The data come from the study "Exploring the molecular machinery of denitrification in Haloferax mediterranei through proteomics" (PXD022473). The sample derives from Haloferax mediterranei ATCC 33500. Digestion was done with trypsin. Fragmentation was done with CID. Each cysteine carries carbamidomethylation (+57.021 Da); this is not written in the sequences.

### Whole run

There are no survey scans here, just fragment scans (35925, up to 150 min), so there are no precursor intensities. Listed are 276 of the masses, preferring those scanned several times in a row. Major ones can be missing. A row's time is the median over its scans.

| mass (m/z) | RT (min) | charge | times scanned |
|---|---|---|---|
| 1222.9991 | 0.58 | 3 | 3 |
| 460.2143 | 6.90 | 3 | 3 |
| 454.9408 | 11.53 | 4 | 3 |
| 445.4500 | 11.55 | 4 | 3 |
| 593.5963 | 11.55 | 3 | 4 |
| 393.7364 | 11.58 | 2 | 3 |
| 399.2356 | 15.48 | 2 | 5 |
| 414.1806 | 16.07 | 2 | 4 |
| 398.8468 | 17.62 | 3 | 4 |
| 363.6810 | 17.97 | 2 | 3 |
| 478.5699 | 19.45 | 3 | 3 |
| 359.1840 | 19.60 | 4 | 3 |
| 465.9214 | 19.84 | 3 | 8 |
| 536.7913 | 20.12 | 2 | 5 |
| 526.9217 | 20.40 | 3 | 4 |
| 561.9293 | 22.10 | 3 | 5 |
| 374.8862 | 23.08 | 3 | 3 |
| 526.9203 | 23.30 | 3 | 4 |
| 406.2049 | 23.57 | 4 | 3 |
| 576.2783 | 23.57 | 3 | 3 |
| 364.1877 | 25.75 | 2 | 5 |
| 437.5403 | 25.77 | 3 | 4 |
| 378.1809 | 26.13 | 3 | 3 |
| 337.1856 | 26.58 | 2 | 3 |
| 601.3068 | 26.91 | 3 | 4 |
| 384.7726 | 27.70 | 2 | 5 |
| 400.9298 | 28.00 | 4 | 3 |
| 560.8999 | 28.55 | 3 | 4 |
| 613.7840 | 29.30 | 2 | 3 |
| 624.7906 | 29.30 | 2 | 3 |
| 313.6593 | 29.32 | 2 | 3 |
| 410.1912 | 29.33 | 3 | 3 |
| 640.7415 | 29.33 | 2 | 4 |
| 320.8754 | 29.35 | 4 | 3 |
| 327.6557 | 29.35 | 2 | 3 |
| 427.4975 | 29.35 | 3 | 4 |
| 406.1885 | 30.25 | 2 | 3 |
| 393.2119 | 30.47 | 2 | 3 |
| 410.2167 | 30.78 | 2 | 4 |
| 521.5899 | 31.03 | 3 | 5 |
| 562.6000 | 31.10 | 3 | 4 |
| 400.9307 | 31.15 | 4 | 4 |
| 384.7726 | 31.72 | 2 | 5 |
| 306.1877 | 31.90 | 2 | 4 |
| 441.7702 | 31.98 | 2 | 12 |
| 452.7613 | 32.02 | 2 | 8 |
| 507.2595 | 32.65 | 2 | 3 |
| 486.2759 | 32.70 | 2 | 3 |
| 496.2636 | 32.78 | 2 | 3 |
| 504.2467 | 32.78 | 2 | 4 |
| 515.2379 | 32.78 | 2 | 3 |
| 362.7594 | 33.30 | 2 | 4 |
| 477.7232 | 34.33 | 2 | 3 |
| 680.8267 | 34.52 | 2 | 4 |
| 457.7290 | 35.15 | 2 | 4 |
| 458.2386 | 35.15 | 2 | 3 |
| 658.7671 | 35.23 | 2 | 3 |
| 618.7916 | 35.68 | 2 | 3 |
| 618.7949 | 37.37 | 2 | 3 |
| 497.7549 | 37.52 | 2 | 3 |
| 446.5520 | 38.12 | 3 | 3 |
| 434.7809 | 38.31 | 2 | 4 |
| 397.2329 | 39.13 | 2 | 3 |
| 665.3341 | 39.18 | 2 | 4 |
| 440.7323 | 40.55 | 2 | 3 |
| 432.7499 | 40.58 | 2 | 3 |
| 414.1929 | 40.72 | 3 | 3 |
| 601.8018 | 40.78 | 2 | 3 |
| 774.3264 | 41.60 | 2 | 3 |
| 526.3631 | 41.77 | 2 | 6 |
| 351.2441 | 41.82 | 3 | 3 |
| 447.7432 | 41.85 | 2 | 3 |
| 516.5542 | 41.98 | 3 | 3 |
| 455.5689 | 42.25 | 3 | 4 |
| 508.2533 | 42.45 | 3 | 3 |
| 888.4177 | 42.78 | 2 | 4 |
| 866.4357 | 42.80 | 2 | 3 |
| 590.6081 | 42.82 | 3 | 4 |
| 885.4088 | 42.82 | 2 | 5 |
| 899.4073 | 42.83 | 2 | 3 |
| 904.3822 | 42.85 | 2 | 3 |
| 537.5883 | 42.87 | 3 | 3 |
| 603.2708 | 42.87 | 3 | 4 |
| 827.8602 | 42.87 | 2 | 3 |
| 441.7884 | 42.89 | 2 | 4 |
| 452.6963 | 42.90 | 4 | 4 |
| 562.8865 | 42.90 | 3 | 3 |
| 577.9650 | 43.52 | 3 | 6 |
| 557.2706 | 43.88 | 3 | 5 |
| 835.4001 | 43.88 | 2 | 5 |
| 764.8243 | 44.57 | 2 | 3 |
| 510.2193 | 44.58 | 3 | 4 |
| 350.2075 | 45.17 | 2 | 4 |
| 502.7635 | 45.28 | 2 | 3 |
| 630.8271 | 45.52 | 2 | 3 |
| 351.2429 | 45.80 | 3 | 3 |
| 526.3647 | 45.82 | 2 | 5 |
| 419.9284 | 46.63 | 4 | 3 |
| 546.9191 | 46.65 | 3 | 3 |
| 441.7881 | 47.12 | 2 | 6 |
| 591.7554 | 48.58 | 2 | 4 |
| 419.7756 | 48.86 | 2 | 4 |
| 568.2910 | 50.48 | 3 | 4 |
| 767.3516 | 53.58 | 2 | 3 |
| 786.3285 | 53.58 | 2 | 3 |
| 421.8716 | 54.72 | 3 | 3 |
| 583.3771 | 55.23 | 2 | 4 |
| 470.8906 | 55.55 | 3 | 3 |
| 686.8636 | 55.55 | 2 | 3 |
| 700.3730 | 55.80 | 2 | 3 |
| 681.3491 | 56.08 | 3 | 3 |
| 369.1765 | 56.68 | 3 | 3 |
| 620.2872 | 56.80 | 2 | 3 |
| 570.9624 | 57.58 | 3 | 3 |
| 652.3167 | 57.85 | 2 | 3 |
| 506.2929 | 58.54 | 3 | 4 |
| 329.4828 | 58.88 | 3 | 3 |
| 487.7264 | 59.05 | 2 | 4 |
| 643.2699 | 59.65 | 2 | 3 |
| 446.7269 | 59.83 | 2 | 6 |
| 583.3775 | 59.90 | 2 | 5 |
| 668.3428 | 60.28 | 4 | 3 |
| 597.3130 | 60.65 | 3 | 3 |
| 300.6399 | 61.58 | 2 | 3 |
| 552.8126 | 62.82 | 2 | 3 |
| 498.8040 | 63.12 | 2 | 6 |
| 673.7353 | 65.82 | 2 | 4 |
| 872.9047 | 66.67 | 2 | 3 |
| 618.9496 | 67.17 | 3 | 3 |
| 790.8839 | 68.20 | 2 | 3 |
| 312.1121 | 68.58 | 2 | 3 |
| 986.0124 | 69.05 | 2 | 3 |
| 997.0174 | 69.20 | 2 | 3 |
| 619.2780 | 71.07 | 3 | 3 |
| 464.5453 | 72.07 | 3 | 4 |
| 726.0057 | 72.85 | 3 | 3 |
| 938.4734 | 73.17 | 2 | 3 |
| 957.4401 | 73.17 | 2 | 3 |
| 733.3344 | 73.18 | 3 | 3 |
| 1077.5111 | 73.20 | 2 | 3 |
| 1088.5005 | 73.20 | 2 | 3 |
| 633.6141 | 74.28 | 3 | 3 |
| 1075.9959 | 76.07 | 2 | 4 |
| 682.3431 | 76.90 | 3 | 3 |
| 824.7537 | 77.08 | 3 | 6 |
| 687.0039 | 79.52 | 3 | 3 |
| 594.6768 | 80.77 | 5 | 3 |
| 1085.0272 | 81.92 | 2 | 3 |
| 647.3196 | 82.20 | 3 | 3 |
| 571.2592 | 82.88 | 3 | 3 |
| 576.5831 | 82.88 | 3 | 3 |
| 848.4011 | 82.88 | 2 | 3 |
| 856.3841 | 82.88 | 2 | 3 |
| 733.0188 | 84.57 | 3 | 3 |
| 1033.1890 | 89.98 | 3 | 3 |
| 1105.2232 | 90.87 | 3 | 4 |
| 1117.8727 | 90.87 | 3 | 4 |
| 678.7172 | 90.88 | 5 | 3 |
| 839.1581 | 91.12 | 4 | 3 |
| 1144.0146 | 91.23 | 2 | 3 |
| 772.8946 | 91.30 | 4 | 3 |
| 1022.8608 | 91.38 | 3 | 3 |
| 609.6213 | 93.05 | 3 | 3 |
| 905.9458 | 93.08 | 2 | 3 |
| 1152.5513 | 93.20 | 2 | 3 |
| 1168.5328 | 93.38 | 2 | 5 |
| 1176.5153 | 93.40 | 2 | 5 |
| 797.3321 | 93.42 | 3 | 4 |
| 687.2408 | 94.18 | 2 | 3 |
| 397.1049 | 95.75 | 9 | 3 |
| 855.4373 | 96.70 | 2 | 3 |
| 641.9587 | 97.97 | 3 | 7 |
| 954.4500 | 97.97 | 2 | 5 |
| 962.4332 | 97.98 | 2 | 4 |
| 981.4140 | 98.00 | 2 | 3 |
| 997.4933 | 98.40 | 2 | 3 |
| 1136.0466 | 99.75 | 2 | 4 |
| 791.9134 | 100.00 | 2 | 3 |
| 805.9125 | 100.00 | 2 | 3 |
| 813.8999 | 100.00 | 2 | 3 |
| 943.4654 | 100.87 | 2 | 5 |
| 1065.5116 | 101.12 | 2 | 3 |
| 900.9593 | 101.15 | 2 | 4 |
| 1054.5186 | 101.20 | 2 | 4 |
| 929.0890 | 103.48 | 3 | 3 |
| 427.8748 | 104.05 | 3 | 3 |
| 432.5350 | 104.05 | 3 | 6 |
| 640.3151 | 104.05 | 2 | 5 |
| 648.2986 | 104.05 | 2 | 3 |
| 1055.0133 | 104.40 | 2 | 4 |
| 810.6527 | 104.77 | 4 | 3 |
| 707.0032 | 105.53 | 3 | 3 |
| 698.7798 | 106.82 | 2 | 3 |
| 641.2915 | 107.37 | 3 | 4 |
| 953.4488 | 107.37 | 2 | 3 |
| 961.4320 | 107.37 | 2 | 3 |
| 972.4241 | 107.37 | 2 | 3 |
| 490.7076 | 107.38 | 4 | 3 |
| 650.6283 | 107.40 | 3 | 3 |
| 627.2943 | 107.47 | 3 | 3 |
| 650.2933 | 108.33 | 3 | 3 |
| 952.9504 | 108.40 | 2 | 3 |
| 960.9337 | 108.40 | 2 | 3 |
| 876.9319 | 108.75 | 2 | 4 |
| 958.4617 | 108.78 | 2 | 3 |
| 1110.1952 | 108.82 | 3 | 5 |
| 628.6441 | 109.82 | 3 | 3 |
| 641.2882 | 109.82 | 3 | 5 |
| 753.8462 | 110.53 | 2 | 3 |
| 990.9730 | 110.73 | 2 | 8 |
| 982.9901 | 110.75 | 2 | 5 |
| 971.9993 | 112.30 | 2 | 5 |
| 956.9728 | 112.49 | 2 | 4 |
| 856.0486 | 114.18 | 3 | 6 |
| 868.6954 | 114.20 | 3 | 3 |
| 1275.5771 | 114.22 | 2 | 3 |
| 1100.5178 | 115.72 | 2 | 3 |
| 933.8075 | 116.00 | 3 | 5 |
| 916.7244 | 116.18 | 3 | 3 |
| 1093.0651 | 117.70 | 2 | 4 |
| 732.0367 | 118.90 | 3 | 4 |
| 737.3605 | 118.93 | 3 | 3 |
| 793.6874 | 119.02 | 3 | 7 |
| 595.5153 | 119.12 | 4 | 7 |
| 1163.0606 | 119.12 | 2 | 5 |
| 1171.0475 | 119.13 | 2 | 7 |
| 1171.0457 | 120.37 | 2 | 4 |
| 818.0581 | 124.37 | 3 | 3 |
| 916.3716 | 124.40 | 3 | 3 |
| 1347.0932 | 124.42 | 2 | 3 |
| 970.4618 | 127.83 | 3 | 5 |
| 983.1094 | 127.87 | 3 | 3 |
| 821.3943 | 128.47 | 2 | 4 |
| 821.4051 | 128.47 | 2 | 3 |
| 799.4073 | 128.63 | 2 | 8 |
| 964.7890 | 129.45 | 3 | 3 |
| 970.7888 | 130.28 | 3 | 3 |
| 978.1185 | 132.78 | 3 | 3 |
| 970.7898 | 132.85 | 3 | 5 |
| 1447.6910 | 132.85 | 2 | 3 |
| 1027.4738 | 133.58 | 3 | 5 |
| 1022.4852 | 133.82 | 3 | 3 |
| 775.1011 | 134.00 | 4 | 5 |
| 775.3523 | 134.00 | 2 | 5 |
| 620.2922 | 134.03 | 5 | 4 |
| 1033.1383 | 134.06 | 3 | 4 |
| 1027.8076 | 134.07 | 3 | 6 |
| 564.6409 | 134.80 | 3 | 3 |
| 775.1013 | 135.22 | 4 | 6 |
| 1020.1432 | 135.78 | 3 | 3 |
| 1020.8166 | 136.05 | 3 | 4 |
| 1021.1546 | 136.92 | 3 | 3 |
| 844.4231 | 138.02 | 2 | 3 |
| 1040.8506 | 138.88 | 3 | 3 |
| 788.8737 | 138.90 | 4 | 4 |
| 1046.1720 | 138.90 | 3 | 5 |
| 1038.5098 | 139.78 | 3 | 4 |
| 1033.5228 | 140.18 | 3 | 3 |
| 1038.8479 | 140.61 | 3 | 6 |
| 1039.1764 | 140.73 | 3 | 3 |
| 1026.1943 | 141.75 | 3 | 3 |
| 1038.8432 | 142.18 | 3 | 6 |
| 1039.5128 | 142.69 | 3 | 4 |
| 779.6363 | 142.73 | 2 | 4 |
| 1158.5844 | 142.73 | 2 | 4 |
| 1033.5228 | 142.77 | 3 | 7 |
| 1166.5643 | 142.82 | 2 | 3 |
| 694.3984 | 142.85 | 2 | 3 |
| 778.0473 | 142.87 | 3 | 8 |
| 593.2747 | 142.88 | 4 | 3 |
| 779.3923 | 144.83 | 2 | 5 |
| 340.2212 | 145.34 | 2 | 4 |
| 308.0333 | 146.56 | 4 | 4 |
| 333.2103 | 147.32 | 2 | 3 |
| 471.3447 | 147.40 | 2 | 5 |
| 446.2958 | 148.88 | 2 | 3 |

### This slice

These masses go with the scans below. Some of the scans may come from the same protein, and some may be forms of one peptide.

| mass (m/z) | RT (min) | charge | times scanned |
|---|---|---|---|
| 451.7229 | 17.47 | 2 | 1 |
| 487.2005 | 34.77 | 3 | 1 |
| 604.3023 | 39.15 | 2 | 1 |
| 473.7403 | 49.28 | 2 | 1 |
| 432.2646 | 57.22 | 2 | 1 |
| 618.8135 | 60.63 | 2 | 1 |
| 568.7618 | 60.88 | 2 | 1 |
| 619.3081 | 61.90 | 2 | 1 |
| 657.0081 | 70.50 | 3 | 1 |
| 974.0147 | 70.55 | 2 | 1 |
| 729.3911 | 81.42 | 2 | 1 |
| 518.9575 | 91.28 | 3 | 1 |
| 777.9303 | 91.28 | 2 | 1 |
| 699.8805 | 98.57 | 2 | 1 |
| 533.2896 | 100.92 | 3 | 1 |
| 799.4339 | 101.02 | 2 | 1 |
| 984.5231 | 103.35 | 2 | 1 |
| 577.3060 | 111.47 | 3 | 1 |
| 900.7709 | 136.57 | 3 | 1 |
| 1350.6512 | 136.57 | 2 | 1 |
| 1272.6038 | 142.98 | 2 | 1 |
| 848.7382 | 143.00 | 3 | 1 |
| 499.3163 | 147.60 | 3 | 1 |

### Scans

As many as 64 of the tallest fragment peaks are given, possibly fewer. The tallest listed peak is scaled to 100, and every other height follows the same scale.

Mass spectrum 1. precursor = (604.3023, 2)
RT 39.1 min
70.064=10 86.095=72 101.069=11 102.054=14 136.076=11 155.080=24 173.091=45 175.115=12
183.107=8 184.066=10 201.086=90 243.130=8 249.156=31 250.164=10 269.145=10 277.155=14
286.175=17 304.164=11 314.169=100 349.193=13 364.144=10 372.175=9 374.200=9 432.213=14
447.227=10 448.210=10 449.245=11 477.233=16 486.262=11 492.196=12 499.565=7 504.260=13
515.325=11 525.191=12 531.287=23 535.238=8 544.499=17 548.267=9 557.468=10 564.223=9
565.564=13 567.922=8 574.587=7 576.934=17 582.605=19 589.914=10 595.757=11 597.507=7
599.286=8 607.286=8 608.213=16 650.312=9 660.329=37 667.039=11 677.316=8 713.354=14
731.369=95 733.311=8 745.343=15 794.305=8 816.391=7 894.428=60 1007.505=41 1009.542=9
Annotation:
y2+ +ER	304.164
y3+ +Q	432.213
y4+ +V	531.287
y5+ +E	660.329
y6+ +A	731.369
y7+ +Y	894.428
y8+ +L	1007.505
y8++	504.260
b2+ +AE	201.086
b3+ +L	314.169
b4+ +Y	477.233
b5+ +A	548.267
b6+ +E	677.316
y6-H2O+	713.354
a2+	173.091
a3+	286.175
int(LY)	277.155
imm(L/I)	86.095
imm(E)	102.054
imm(Y)	136.076
Best hit: AELYAEVQER - very high
Source protein: ABC transporter substrate-binding protein (BM92_19575, M0IQ54)

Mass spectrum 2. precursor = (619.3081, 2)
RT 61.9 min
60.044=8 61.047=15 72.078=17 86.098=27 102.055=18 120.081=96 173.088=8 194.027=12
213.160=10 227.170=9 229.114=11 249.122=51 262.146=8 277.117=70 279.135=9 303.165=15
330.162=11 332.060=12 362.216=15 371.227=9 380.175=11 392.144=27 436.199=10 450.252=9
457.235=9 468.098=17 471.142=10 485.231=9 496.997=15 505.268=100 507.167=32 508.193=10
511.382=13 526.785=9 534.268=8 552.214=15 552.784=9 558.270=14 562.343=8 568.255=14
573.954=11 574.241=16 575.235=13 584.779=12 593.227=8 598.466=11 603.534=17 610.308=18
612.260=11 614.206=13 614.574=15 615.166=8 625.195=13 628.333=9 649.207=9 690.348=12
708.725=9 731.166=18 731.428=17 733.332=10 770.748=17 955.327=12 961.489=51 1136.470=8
Annotation:
y2+ +SR	262.146
y5+ +GSV	505.268
y7+ +IL	731.428
y9+ +DN[Deamidated]	961.489
b2+ +FE	277.117
b3+ +D	392.144
b4+ +N[Deamidated]	507.167
b6+ +IL	733.332
a2+	249.122
precursor-H2O++	610.308
int(N[Deamidated]I)	229.114
int(ILGS)	371.227
imm(S)	60.044
imm(V)	72.078
imm(L/I)	86.098
imm(E)	102.055
imm(F)	120.081
Best hit: FEDN[Deamidated]ILGSVSR - high
Source protein: Universal stress protein (uspA, I3R6W5)

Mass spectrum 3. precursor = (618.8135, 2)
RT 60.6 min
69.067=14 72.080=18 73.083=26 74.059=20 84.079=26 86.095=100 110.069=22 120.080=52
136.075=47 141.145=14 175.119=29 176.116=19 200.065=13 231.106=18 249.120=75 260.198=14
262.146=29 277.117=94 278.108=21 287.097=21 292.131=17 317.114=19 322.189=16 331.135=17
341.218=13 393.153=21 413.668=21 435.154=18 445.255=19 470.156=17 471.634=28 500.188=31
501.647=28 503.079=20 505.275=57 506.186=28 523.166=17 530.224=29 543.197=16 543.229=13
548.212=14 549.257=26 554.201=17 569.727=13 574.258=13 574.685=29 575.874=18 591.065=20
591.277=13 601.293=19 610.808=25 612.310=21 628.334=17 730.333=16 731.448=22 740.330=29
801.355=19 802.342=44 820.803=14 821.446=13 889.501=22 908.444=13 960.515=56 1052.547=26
Compared with scan 2, this peptide measures about 0.99 Da lighter. Shared peaks include scan 2's b2+, y2+ and y5+. Shifted by that mass: that scan's b4+ to 506.186, y9+ to 960.515.
Annotation:
y1+ +R	175.119
y2+ +S	262.146
y5+ +GSV	505.275
y7+ +IL	731.448
y9+ +DN	960.515
b2+ +FE	277.117
b4+ +DN	506.186
a2+	249.120
int(NIL)	341.218
imm(V)	72.080
imm(L/I)	86.095
imm(F)	120.080
Best hit: FEDNILGSVSR - very high
Source protein: Universal stress protein (uspA, I3R6W5)

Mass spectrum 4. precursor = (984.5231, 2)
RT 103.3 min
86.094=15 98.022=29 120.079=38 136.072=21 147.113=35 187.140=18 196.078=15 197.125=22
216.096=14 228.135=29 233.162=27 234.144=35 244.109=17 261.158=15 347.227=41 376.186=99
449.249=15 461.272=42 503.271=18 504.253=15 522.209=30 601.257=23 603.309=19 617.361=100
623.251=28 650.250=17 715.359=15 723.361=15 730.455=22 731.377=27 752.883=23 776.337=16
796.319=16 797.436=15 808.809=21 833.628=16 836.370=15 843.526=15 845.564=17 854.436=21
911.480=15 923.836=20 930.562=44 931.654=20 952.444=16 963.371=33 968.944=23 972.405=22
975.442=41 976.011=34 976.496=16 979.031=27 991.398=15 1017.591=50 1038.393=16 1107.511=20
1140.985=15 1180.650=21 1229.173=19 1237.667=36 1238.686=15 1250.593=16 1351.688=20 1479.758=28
Annotation:
y1+ +K	147.113
y2+ +S	234.144
y3+ +L	347.227
y6+ +GNV	617.361
y7+ +L	730.455
y8+ +L	843.526
y9+ +S	930.562
y10+ +S	1017.591
y11+ +Y	1180.650
y12+ +G	1237.667
y14+ +NQ	1479.758
y16++ +DI	854.436
b2+ +FL	261.158
b3+ +D	376.186
b5+ +IN	603.309
b6+ +Q	731.377
b12+	1351.688
b10-H2O+	1107.511
a2+	233.162
precursor-NH3++	976.011
int(IN)	228.135
imm(L/I)	86.094
imm(F)	120.079
Best hit: FLDINQGYSSLLGNVLSK - very high
Source protein: ABC transporter substrate-binding protein (BM92_19575, M0IQ54)

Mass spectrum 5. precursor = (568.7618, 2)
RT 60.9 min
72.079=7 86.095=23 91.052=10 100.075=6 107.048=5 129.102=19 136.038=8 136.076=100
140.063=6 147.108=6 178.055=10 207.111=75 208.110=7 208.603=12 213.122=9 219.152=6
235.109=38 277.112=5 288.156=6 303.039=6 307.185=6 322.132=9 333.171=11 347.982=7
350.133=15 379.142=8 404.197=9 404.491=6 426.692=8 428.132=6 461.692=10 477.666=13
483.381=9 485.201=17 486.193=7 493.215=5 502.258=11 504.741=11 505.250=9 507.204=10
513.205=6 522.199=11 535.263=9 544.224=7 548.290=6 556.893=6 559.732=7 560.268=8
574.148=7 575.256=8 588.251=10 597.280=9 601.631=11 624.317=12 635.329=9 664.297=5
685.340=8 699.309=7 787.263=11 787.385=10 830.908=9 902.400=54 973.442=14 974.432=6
Annotation:
y5+	624.317
y6+ +Y	787.385
y7+ +D	902.400
y8+ +A	973.442
b2+ +YA	235.109
b3+ +D	350.133
b4+ +Y	513.205
y1-H2O+	129.102
a2+	207.111
int(DYWG)	522.199
imm(Y)	136.076
Best hit: YADYWGSFK - high
Source protein: ABC transporter substrate-binding protein (BM92_19575, M0IQ54)

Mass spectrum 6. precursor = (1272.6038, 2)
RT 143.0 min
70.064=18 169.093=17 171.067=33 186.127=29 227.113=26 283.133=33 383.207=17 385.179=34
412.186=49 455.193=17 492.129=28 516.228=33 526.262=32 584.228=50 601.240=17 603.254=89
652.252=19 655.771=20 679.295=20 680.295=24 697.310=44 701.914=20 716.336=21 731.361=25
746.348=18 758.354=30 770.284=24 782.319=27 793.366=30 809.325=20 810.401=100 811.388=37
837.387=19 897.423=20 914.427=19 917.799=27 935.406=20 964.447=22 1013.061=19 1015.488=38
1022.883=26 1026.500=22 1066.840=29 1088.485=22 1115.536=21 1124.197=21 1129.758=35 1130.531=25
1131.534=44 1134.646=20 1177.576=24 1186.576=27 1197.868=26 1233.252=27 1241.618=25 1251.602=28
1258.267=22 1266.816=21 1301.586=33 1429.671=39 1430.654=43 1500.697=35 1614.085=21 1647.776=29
Annotation:
y2+ +HA	227.113
y4+ +GT	385.179
y5+ +M	516.228
y6+ +S	603.254
y7+ +I	716.336
y10+ +ADL	1015.488
y11+ +D	1130.531
y14+ +GEI	1429.671
y15+ +A	1500.697
y16+ +F	1647.776
y23++	1186.576
b5+	455.193
b6+ +E	584.228
b7+ +I	697.310
b8+ +L	810.401
b9+ +S	897.423
b11+ +FA	1115.536
b13+ +GE	1301.586
y23-H2O++	1177.576
b7-H2O+	679.295
b7-NH3+	680.295
b8-NH3+	793.366
b10-H2O+	1026.500
imm(P)	70.064
Best hit: GDPANEILSFAGEIDADLISMGTHA - very high
Source protein: Universal stress protein (uspA, I3R6W5)

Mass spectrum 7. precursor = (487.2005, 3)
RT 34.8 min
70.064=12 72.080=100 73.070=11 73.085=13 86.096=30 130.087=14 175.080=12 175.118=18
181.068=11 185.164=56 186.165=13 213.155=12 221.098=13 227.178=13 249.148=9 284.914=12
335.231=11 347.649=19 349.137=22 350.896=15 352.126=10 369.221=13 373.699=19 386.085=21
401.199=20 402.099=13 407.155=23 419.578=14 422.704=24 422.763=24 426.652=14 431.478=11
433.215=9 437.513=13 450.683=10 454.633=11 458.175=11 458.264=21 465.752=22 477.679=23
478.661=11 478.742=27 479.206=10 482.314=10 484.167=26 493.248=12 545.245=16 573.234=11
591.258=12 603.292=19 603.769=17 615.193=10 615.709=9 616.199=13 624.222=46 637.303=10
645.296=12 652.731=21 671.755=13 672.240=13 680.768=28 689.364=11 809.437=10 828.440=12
Annotation:
y1+ +R	175.118
y4+ +FGN	493.248
y11++	624.222
y12++ +L	680.768
y5-NH3+	591.258
y11-NH3++	615.709
y12-H2O++	671.755
y12-NH3++	672.240
a2+	185.164
imm(V)	72.080
imm(L/I)	86.096
imm(V) M+1	73.085
Best hit: VLDNAEDGDFGNR with a potassium ion in place of a proton (+37.956 Da) (unlocalised) - very low
Source protein: ABC transporter substrate-binding protein (BM92_19575, M0IQ54), if the peptide is right

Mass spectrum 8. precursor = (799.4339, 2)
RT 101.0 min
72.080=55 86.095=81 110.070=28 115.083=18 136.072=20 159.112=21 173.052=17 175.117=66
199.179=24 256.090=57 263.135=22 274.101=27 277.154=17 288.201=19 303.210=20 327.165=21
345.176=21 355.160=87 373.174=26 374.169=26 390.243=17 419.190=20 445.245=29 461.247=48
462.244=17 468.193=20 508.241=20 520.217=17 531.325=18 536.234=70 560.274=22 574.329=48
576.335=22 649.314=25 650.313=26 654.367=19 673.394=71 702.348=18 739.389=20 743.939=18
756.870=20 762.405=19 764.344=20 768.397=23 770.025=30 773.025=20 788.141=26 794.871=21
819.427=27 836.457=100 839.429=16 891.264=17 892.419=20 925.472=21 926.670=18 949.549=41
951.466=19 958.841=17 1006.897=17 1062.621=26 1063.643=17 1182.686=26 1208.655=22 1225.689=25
Annotation:
y1+ +R	175.117
y3+ +DK[Carbamyl]	461.247
y4+ +L	574.329
y5+ +V	673.394
y6+ +Y	836.457
y7+ +L	949.549
y8+ +L	1062.621
y9+ +Y	1225.689
b3+ +DAS	274.101
b4+ +V	373.174
b5+ +Y	536.234
b6+ +L	649.314
b7+ +L	762.405
b8+ +Y	925.472
y6-NH3+	819.427
y9-NH3+	1208.655
y10-NH3++	654.367
b3-H2O+	256.090
b4-H2O+	355.160
a4+	345.176
a5+	508.241
int(YL)	277.154
imm(V)	72.080
imm(L/I)	86.095
Best hit: DASVYLLYVLDK[Carbamyl]R - high
Source protein: Universal stress protein (uspA, I3R6W5)

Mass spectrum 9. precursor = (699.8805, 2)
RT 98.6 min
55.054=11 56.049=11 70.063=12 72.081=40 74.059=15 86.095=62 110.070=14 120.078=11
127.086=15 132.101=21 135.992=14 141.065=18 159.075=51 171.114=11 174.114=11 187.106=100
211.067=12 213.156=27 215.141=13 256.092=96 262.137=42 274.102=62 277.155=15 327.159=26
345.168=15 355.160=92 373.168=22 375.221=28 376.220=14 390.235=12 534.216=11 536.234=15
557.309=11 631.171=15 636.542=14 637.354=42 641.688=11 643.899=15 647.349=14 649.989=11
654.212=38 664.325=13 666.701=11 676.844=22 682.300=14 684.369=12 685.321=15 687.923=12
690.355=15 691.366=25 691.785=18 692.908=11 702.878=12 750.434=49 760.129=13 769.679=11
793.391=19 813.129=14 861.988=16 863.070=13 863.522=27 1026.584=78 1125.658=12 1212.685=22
Against scan 8, the neutral mass is about 199.11 Da lighter. Recurring here: scan 8's b3+, b4+ and b5+. Shifted by that mass: that scan's y3+ to 262.137 (y2+ here), y4+ to 375.221 (y3+ here), y6+ to 637.354 (y5+ here), y7+ to 750.434 (y6+ here), y8+ to 863.522 (y7+ here).
Annotation:
y2+ +DK	262.137
y3+ +L	375.221
y5+ +YV	637.354
y6+ +L	750.434
y7+ +L	863.522
y8+ +Y	1026.584
y9+ +V	1125.658
y10+ +S	1212.685
b3+ +DAS	274.102
b4+ +V	373.168
b5+ +Y	536.234
b3-H2O+	256.092
b4-H2O+	355.160
a2+	159.075
precursor-NH3++	691.366
int(SV)	187.106
int(YL)	277.155
int(VYL)	376.220
int(YLL)	390.235
imm(V)	72.081
imm(L/I)	86.095
Best hit: DASVYLLYVLDK - very high
Source protein: Universal stress protein (uspA, I3R6W5)

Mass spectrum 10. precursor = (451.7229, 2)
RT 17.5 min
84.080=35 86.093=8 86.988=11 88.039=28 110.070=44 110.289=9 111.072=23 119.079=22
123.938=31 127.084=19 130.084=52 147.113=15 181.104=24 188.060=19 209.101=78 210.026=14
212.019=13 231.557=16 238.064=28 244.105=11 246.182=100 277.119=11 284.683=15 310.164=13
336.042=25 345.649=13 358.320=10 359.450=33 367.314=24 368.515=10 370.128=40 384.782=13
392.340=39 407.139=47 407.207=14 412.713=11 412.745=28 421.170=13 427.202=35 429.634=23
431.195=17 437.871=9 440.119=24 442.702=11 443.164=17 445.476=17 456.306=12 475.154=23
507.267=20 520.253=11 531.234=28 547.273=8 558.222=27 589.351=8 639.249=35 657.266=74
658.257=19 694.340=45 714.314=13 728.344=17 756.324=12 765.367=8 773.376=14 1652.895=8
Annotation:
y1+ +K	147.113
y2+ +V	246.182
y5+ +ADD	547.273
y6+ +F	694.340
y7+ +A	765.367
b2+ +HA	209.101
b4+ +FA	427.202
b6+ +DD	657.266
b7+ +V	756.324
y1-NH3+	130.084
b6-H2O+	639.249
imm(K-NH3)	84.080
imm(D)	88.039
imm(H)	110.070
Best hit: HAFADDVK - very high
Source protein: ABC transporter substrate-binding protein (BM92_19575, M0IQ54)

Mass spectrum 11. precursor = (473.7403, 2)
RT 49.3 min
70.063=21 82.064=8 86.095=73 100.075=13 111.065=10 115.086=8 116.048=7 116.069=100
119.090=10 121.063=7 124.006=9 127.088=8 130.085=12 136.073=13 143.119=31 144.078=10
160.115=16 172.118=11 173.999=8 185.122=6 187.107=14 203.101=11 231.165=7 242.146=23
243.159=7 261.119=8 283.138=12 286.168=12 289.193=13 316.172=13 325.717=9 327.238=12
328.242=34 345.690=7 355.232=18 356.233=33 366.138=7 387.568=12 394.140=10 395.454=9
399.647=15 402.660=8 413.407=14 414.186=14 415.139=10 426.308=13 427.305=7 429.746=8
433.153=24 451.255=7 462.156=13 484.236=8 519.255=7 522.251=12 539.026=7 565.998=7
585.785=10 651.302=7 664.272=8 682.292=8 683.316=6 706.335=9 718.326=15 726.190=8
Annotation:
y1+ +P	116.069
b2+ +SV	187.107
b7+	718.326
imm(P)	70.063
imm(L/I)	86.095
Best hit: SVVTESDIP - low
Source protein: Universal stress protein (uspA, I3R6W5), if the peptide is right

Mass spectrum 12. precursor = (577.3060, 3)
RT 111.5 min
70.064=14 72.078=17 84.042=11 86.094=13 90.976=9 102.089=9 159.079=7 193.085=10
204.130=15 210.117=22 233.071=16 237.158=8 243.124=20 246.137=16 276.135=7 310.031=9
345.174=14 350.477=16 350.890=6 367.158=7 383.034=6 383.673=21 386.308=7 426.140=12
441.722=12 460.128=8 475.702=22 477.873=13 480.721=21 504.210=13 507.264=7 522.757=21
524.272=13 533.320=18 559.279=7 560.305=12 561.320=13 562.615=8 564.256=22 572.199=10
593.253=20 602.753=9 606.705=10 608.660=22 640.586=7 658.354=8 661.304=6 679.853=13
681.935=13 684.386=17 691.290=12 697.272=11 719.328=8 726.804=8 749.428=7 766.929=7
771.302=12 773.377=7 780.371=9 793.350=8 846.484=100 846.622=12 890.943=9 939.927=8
Annotation: -
Best hit: no confident match

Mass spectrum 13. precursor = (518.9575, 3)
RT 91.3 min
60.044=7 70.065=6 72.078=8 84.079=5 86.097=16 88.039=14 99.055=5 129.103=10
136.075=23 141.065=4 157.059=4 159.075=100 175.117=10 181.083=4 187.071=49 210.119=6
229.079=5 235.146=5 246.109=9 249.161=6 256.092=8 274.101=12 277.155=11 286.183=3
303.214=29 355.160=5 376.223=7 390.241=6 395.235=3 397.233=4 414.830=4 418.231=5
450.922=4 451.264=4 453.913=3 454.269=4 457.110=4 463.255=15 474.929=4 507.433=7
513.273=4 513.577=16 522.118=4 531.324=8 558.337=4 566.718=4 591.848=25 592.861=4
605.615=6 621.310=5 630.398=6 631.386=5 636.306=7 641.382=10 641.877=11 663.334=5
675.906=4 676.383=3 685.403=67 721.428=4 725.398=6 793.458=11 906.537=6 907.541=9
Against scan 8, this peptide measures about 43.00 Da lighter. The peaks in common include scan 8's b3+ and y1+. Shifted by that mass: scan 8's y4+ to 531.324, y5+ to 630.398, y6+ to 793.458, y7+ to 906.537.
Annotation:
y1+ +R	175.117
y2+ +K	303.214
y4+ +LD	531.324
y5+ +V	630.398
y6+ +Y	793.458
y6++	397.233
y7+ +L	906.537
y9++ +YL	591.848
y10++ +V	641.382
b2+ +DA	187.071
b3+ +S	274.101
y11-NH3++	676.383
b3-H2O+	256.092
b4-H2O+	355.160
a1+	88.039
a2+	159.075
a3+	246.109
precursor-NH3+++	513.273
int(YL-CO)	249.161
int(YL)	277.155
int(VYL)	376.223
int(YLL)	390.241
int(SVYL)	463.255
imm(S)	60.044
imm(L/I)	86.097
imm(Y)	136.075
Best hit: DASVYLLYVLDKR - very high
Source protein: Universal stress protein (uspA, I3R6W5)

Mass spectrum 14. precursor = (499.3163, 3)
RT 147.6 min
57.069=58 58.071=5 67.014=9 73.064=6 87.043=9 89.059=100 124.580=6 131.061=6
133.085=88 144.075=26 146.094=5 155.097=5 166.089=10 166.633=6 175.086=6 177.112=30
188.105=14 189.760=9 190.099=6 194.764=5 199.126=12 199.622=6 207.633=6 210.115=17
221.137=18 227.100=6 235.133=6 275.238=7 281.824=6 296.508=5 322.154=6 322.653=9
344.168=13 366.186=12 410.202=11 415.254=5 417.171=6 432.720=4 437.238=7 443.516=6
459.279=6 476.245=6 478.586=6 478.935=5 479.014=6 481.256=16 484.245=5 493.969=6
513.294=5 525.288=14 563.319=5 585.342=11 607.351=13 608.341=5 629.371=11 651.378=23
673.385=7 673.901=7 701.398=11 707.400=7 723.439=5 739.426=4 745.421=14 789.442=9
Annotation: -
Best hit: none found

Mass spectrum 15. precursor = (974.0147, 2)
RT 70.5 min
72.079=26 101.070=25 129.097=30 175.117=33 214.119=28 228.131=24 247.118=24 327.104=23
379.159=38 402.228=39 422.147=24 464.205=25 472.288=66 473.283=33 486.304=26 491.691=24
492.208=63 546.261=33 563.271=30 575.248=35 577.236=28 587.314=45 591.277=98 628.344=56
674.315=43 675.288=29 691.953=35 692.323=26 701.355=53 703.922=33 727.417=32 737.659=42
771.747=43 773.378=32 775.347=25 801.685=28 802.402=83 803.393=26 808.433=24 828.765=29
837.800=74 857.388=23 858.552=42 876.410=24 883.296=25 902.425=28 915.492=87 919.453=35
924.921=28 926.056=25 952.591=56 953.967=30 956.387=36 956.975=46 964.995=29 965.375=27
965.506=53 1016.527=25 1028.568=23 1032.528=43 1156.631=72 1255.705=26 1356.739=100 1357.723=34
Annotation:
y1+ +R	175.117
y4+ +PTV	472.288
y5+ +D	587.314
y6+ +N	701.355
y7+ +T	802.402
y8+ +I	915.492
y9+ +I	1028.568
y10+ +Q	1156.631
y11+ +V	1255.705
y11++	628.344
y12+ +T	1356.739
b4+	492.208
b5+ +V	591.277
b6+ +T	692.323
b8+ +VQ	919.453
b9+ +I	1032.528
b6-H2O+	674.315
b6-NH3+	675.288
b7-H2O+	773.378
b8-NH3+	902.425
precursor-H2O++	964.995
precursor-NH3++	965.506
int(NV)	214.119
imm(V)	72.079
imm(Q)	101.070
Best hit: VYDNVTVQIITNDPTVR - very high
Source protein: ABC transporter substrate-binding protein (BM92_19575, M0IQ54)

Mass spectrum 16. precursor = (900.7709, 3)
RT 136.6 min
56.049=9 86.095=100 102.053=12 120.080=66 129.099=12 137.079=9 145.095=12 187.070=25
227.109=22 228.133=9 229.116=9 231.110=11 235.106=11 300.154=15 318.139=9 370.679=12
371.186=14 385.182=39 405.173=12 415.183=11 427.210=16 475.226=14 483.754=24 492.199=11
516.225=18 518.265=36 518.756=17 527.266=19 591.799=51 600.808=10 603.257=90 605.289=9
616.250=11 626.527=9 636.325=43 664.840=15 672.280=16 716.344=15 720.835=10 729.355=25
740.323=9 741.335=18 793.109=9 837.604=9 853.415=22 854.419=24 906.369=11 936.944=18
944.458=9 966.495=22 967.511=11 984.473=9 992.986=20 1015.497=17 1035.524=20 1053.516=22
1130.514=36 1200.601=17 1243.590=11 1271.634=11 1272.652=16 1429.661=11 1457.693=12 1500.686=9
Against scan 6, this peptide measures about 156.10 Da heavier. Shared peaks include scan 6's y4+, y5+, y6+, y7+, y10+, y11+, y14+ and y15+. Moved by the same mass: scan 6's b6+ to 740.323 (b7+ here), b7+ to 853.415 (b8+ here), b8+ to 966.495 (b9+ here), b9+ to 1053.516 (b10+ here), b11+ to 1271.634 (b12+ here).
Annotation:
y4+	385.182
y5+ +M	516.225
y6+ +S	603.257
y7+ +I	716.344
y9+ +DL	944.458
y10+ +A	1015.497
y11+ +D	1130.514
y12+ +I	1243.590
y14+ +GE	1429.661
y15+ +A	1500.686
b7+	740.323
b8+ +I	853.415
b8++	427.210
b9+ +L	966.495
b9++	483.754
b10+ +S	1053.516
b10++	527.266
b11+ +F	1200.601
b11++	600.808
b12+ +A	1271.634
b12++	636.325
b13++ +G	664.840
b14+ +E	1457.693
b14++	729.355
b19++	992.986
b10-H2O+	1035.524
b10-H2O++	518.265
b10-NH3++	518.756
b11-H2O++	591.799
b14-NH3++	720.835
b19-NH3++	984.473
int(GE)	187.070
int(ID)	229.116
int(SF)	235.106
int(GEI)	300.154
int(FAGE)	405.173
int(GEID)	415.183
imm(L/I)	86.095
imm(F)	120.080
b8+ M+1	854.419
Best hit: RGDPANEILSFAGEIDADLISMGTHA - very high
Source protein: Universal stress protein (uspA, I3R6W5)

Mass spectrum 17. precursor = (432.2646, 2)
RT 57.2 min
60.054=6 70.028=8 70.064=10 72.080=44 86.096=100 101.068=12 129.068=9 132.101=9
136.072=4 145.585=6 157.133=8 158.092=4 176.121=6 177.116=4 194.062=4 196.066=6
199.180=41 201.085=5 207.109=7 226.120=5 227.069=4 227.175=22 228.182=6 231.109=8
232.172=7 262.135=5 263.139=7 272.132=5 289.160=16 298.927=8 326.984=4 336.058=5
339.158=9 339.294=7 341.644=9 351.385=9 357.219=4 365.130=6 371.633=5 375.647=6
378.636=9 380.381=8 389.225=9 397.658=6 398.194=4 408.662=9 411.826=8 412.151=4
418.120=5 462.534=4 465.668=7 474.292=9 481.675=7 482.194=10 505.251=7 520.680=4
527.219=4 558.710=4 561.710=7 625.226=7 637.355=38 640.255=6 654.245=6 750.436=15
Against scan 9, the neutral mass is about 535.23 Da lighter. The peaks in common include scan 9's y2+, y5+ and y6+.
Annotation:
y2+ +DK	262.135
y4+ +VL	474.292
y5+ +Y	637.355
y6+ +L	750.436
b2+ +LL	227.175
a2+	199.180
int(YV)	263.139
imm(V)	72.080
imm(L/I)	86.096
Best hit: LLYVLDK - high
Source protein: Universal stress protein (uspA, I3R6W5)

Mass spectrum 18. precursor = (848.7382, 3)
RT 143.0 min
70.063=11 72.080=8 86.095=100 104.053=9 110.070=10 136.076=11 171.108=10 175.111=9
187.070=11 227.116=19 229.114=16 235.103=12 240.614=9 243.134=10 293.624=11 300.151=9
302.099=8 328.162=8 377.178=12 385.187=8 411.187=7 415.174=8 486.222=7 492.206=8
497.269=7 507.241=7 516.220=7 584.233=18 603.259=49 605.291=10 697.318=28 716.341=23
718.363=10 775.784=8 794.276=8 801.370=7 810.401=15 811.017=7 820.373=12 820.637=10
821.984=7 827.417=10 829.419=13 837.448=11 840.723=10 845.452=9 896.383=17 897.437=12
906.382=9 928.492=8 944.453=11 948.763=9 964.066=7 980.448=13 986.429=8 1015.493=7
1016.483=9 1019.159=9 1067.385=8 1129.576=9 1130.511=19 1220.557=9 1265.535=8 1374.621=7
Same neutral mass as scan 6, in a different charge state and at about the same time. Recurring here: scan 6's b9+, y2+, y4+, y5+, y6+, y7+, y10+ and y11+.
Annotation:
y2+ +HA	227.116
y3+ +T	328.162
y4+ +G	385.187
y5+ +M	516.220
y6+ +S	603.259
y7+ +I	716.341
y8+ +L	829.419
y9+ +D	944.453
y10+ +A	1015.493
y11+ +D	1130.511
b6+	584.233
b7+ +I	697.318
b8+ +L	810.401
b9+ +S	897.437
int(GE)	187.070
int(EI)	243.134
int(DAD)	302.099
imm(P)	70.063
imm(L/I)	86.095
imm(M)	104.053
imm(H)	110.070
Best hit: GDPANEILSFAGEIDADLISMGTHA - very high
Source protein: Universal stress protein (uspA, I3R6W5)

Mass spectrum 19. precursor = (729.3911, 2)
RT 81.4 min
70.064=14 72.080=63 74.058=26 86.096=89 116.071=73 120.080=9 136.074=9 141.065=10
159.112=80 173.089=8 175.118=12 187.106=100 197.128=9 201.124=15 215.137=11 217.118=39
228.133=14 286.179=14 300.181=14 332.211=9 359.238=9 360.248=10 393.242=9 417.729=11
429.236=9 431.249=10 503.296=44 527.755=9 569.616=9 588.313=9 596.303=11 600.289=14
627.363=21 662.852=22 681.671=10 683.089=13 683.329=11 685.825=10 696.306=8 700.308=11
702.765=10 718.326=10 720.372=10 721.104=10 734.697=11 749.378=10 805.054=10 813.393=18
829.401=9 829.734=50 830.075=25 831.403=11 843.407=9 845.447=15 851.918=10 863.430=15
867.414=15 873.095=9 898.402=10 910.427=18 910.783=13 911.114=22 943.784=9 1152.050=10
Annotation:
y1+ +P	116.071
y2+ +T	217.118
y4+ +LT	431.249
y6+ +PV	627.363
b2+ +SV	187.106
b3+ +V	286.179
b7+	718.326
b8+ +I	831.403
b7-H2O+	700.308
b8-H2O+	813.393
a2+	159.112
precursor-H2O++	720.372
int(PV)	197.128
int(VT)	201.124
int(LT)	215.137
int(VVTE)	429.236
imm(P)	70.064
imm(V)	72.080
imm(L/I)	86.096
Best hit: SVVTESDIPVLTTP - very high
Source protein: Universal stress protein (uspA, I3R6W5)

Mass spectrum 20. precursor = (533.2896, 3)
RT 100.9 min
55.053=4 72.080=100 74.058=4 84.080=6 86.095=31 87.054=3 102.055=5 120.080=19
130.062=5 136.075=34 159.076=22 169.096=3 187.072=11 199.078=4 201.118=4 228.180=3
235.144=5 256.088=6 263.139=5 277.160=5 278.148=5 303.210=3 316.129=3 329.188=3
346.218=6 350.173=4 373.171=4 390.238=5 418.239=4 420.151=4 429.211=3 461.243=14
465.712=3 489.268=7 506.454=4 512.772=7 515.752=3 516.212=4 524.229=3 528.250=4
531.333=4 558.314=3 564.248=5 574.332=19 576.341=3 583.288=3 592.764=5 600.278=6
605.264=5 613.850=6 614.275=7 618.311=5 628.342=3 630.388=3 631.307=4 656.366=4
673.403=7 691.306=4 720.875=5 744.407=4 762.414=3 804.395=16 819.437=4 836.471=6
Same neutral mass as scan 8, at another charge and at about the same time. The peaks in common include scan 8's b4+, b7+, y3+, y4+, y5+ and y6+.
Annotation:
y2+ +K[Carbamyl]R	346.218
y3+ +D	461.243
y4+ +L	574.332
y5+ +V	673.403
y6+ +Y	836.471
b2+ +DA	187.072
b4+ +SV	373.171
b7+ +YLL	762.414
y2-NH3+	329.188
y5-NH3+	656.366
y6-NH3+	819.437
b3-H2O+	256.088
b6-H2O+	631.307
b7-H2O+	744.407
a2+	159.076
int(VY-CO)	235.144
int(VY)	263.139
int(SVY)	350.173
int(YLL)	390.238
imm(V)	72.080
imm(L/I)	86.095
imm(Y)	136.075
Best hit: DASVYLLYVLDK[Carbamyl]R - high
Source protein: Universal stress protein (uspA, I3R6W5)

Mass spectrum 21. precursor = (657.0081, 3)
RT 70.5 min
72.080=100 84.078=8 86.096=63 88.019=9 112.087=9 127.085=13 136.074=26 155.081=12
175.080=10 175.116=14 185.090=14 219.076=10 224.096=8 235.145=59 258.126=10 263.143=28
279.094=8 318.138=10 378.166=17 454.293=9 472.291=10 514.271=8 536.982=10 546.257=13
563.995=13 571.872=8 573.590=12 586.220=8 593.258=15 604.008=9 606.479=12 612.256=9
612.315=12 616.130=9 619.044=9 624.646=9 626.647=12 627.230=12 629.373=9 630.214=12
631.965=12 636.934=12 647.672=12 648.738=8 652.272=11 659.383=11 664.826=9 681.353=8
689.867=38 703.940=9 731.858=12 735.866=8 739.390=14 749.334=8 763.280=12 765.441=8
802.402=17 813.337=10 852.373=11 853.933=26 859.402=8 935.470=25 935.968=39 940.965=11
Annotation: -
Best hit: no confident match

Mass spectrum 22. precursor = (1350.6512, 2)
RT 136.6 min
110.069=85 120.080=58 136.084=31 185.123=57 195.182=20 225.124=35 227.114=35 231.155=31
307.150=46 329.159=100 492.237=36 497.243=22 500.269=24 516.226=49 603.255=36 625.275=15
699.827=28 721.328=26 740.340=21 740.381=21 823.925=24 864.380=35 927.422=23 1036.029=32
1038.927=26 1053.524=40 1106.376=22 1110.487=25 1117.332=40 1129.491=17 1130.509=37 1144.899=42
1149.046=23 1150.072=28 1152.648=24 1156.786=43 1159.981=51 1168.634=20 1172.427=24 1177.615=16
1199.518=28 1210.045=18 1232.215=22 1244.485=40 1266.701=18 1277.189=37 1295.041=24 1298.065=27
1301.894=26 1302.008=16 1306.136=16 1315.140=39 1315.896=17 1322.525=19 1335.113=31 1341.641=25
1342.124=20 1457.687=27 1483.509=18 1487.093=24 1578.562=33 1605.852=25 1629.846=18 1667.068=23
The same neutral mass as scan 16, at another charge and at about the same time. The peaks in common include that scan's b7+, b10+, b14+, y5+, y6+ and y11+.
Annotation:
y2+ +HA	227.114
y5+ +MGT	516.226
y6+ +S	603.255
y11+	1130.509
b3+ +RGD	329.159
b5+ +PA	497.243
b7+ +NE	740.340
b10+ +ILS	1053.524
b14+	1457.687
b25++	1306.136
b18-H2O++	927.422
b22-NH3++	1150.072
precursor-H2O++	1341.641
precursor-NH3++	1342.124
imm(H)	110.069
imm(F)	120.080
Best hit: RGDPANEILSFAGEIDADLISMGTHA - moderate
Source protein: Universal stress protein (uspA, I3R6W5), if the peptide is right

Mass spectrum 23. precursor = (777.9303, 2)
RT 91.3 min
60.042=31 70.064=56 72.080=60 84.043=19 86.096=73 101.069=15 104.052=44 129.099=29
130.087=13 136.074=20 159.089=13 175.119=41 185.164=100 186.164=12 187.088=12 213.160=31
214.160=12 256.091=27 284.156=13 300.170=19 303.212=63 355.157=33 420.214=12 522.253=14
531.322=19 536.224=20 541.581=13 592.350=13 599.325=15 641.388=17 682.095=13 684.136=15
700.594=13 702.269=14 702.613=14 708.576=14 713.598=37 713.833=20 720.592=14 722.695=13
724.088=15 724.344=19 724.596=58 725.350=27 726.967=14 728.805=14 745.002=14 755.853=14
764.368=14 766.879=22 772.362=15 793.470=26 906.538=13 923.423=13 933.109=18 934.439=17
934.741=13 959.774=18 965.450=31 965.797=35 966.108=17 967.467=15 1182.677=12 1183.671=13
The same neutral mass as scan 13, in a different charge state and at about the same time. The peaks in common include scan 13's y1+, y2+, y4+, y6+, y7+ and y10++.
Annotation:
y1+ +R	175.119
y2+ +K	303.212
y4+ +LD	531.322
y6+ +YV	793.470
y7+ +L	906.538
y9+ +YL	1182.677
y10++ +V	641.388
b5+	536.224
b3-H2O+	256.091
b4-H2O+	355.157
imm(V)	72.080
imm(L/I)	86.096
imm(Y)	136.074
y9+ M+1	1183.671
Best hit: DASVYLLYVLDKR - very high
Source protein: Universal stress protein (uspA, I3R6W5)

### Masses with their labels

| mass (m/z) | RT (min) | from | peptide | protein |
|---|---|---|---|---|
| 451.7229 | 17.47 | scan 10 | HAFADDVK | ABC transporter substrate-binding protein (M0IQ54) |
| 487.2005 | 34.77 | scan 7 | VLDNAEDGDFGNR with a potassium ion in place of a proton (+37.956 Da) (unlocalised) (only a guess) | ABC transporter substrate-binding protein (M0IQ54), if the peptide is right |
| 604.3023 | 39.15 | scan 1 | AELYAEVQER | ABC transporter substrate-binding protein (M0IQ54) |
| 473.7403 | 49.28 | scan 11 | SVVTESDIP (only a guess) | uspA, if the peptide is right |
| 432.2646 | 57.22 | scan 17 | LLYVLDK | uspA |
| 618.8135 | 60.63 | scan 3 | FEDNILGSVSR | uspA |
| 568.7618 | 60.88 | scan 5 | YADYWGSFK | ABC transporter substrate-binding protein (M0IQ54) |
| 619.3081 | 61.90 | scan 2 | FEDN[Deamidated]ILGSVSR | uspA |
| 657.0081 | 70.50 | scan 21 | unknown | - |
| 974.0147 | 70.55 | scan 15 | VYDNVTVQIITNDPTVR | ABC transporter substrate-binding protein (M0IQ54) |
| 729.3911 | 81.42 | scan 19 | SVVTESDIPVLTTP | uspA |
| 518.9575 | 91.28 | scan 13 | DASVYLLYVLDKR | uspA |
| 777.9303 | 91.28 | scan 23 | DASVYLLYVLDKR | uspA |
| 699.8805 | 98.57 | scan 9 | DASVYLLYVLDK | uspA |
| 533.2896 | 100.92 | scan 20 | DASVYLLYVLDK[Carbamyl]R | uspA |
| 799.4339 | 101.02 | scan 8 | DASVYLLYVLDK[Carbamyl]R | uspA |
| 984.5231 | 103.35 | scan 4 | FLDINQGYSSLLGNVLSK | ABC transporter substrate-binding protein (M0IQ54) |
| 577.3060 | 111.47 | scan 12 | unknown | - |
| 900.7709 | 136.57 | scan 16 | RGDPANEILSFAGEIDADLISMGTHA | uspA |
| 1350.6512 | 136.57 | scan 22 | RGDPANEILSFAGEIDADLISMGTHA (uncertain) | uspA, if the peptide is right |
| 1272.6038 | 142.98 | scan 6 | GDPANEILSFAGEIDADLISMGTHA | uspA |
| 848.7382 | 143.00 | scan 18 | GDPANEILSFAGEIDADLISMGTHA | uspA |
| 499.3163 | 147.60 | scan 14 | unknown | - |

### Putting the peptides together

- Scans 1, 4, 5, 10 and 15: 5 peptides of ABC transporter substrate-binding protein (BM92_19575, M0IQ54). These scans cover residues 162-179, 262-270, 273-289, 518-527 and 544-551 of its 571 residues. Scan 7 may belong here too.
- Scans 2, 3, 6, 8, 9, 13, 16, 17, 18, 19, 20 and 23: 7 peptides of Universal stress protein (uspA, I3R6W5). These scans cover residues 30-42, 87-112 and 114-138 of its 142 residues. Scans 11 and 22 may belong here too.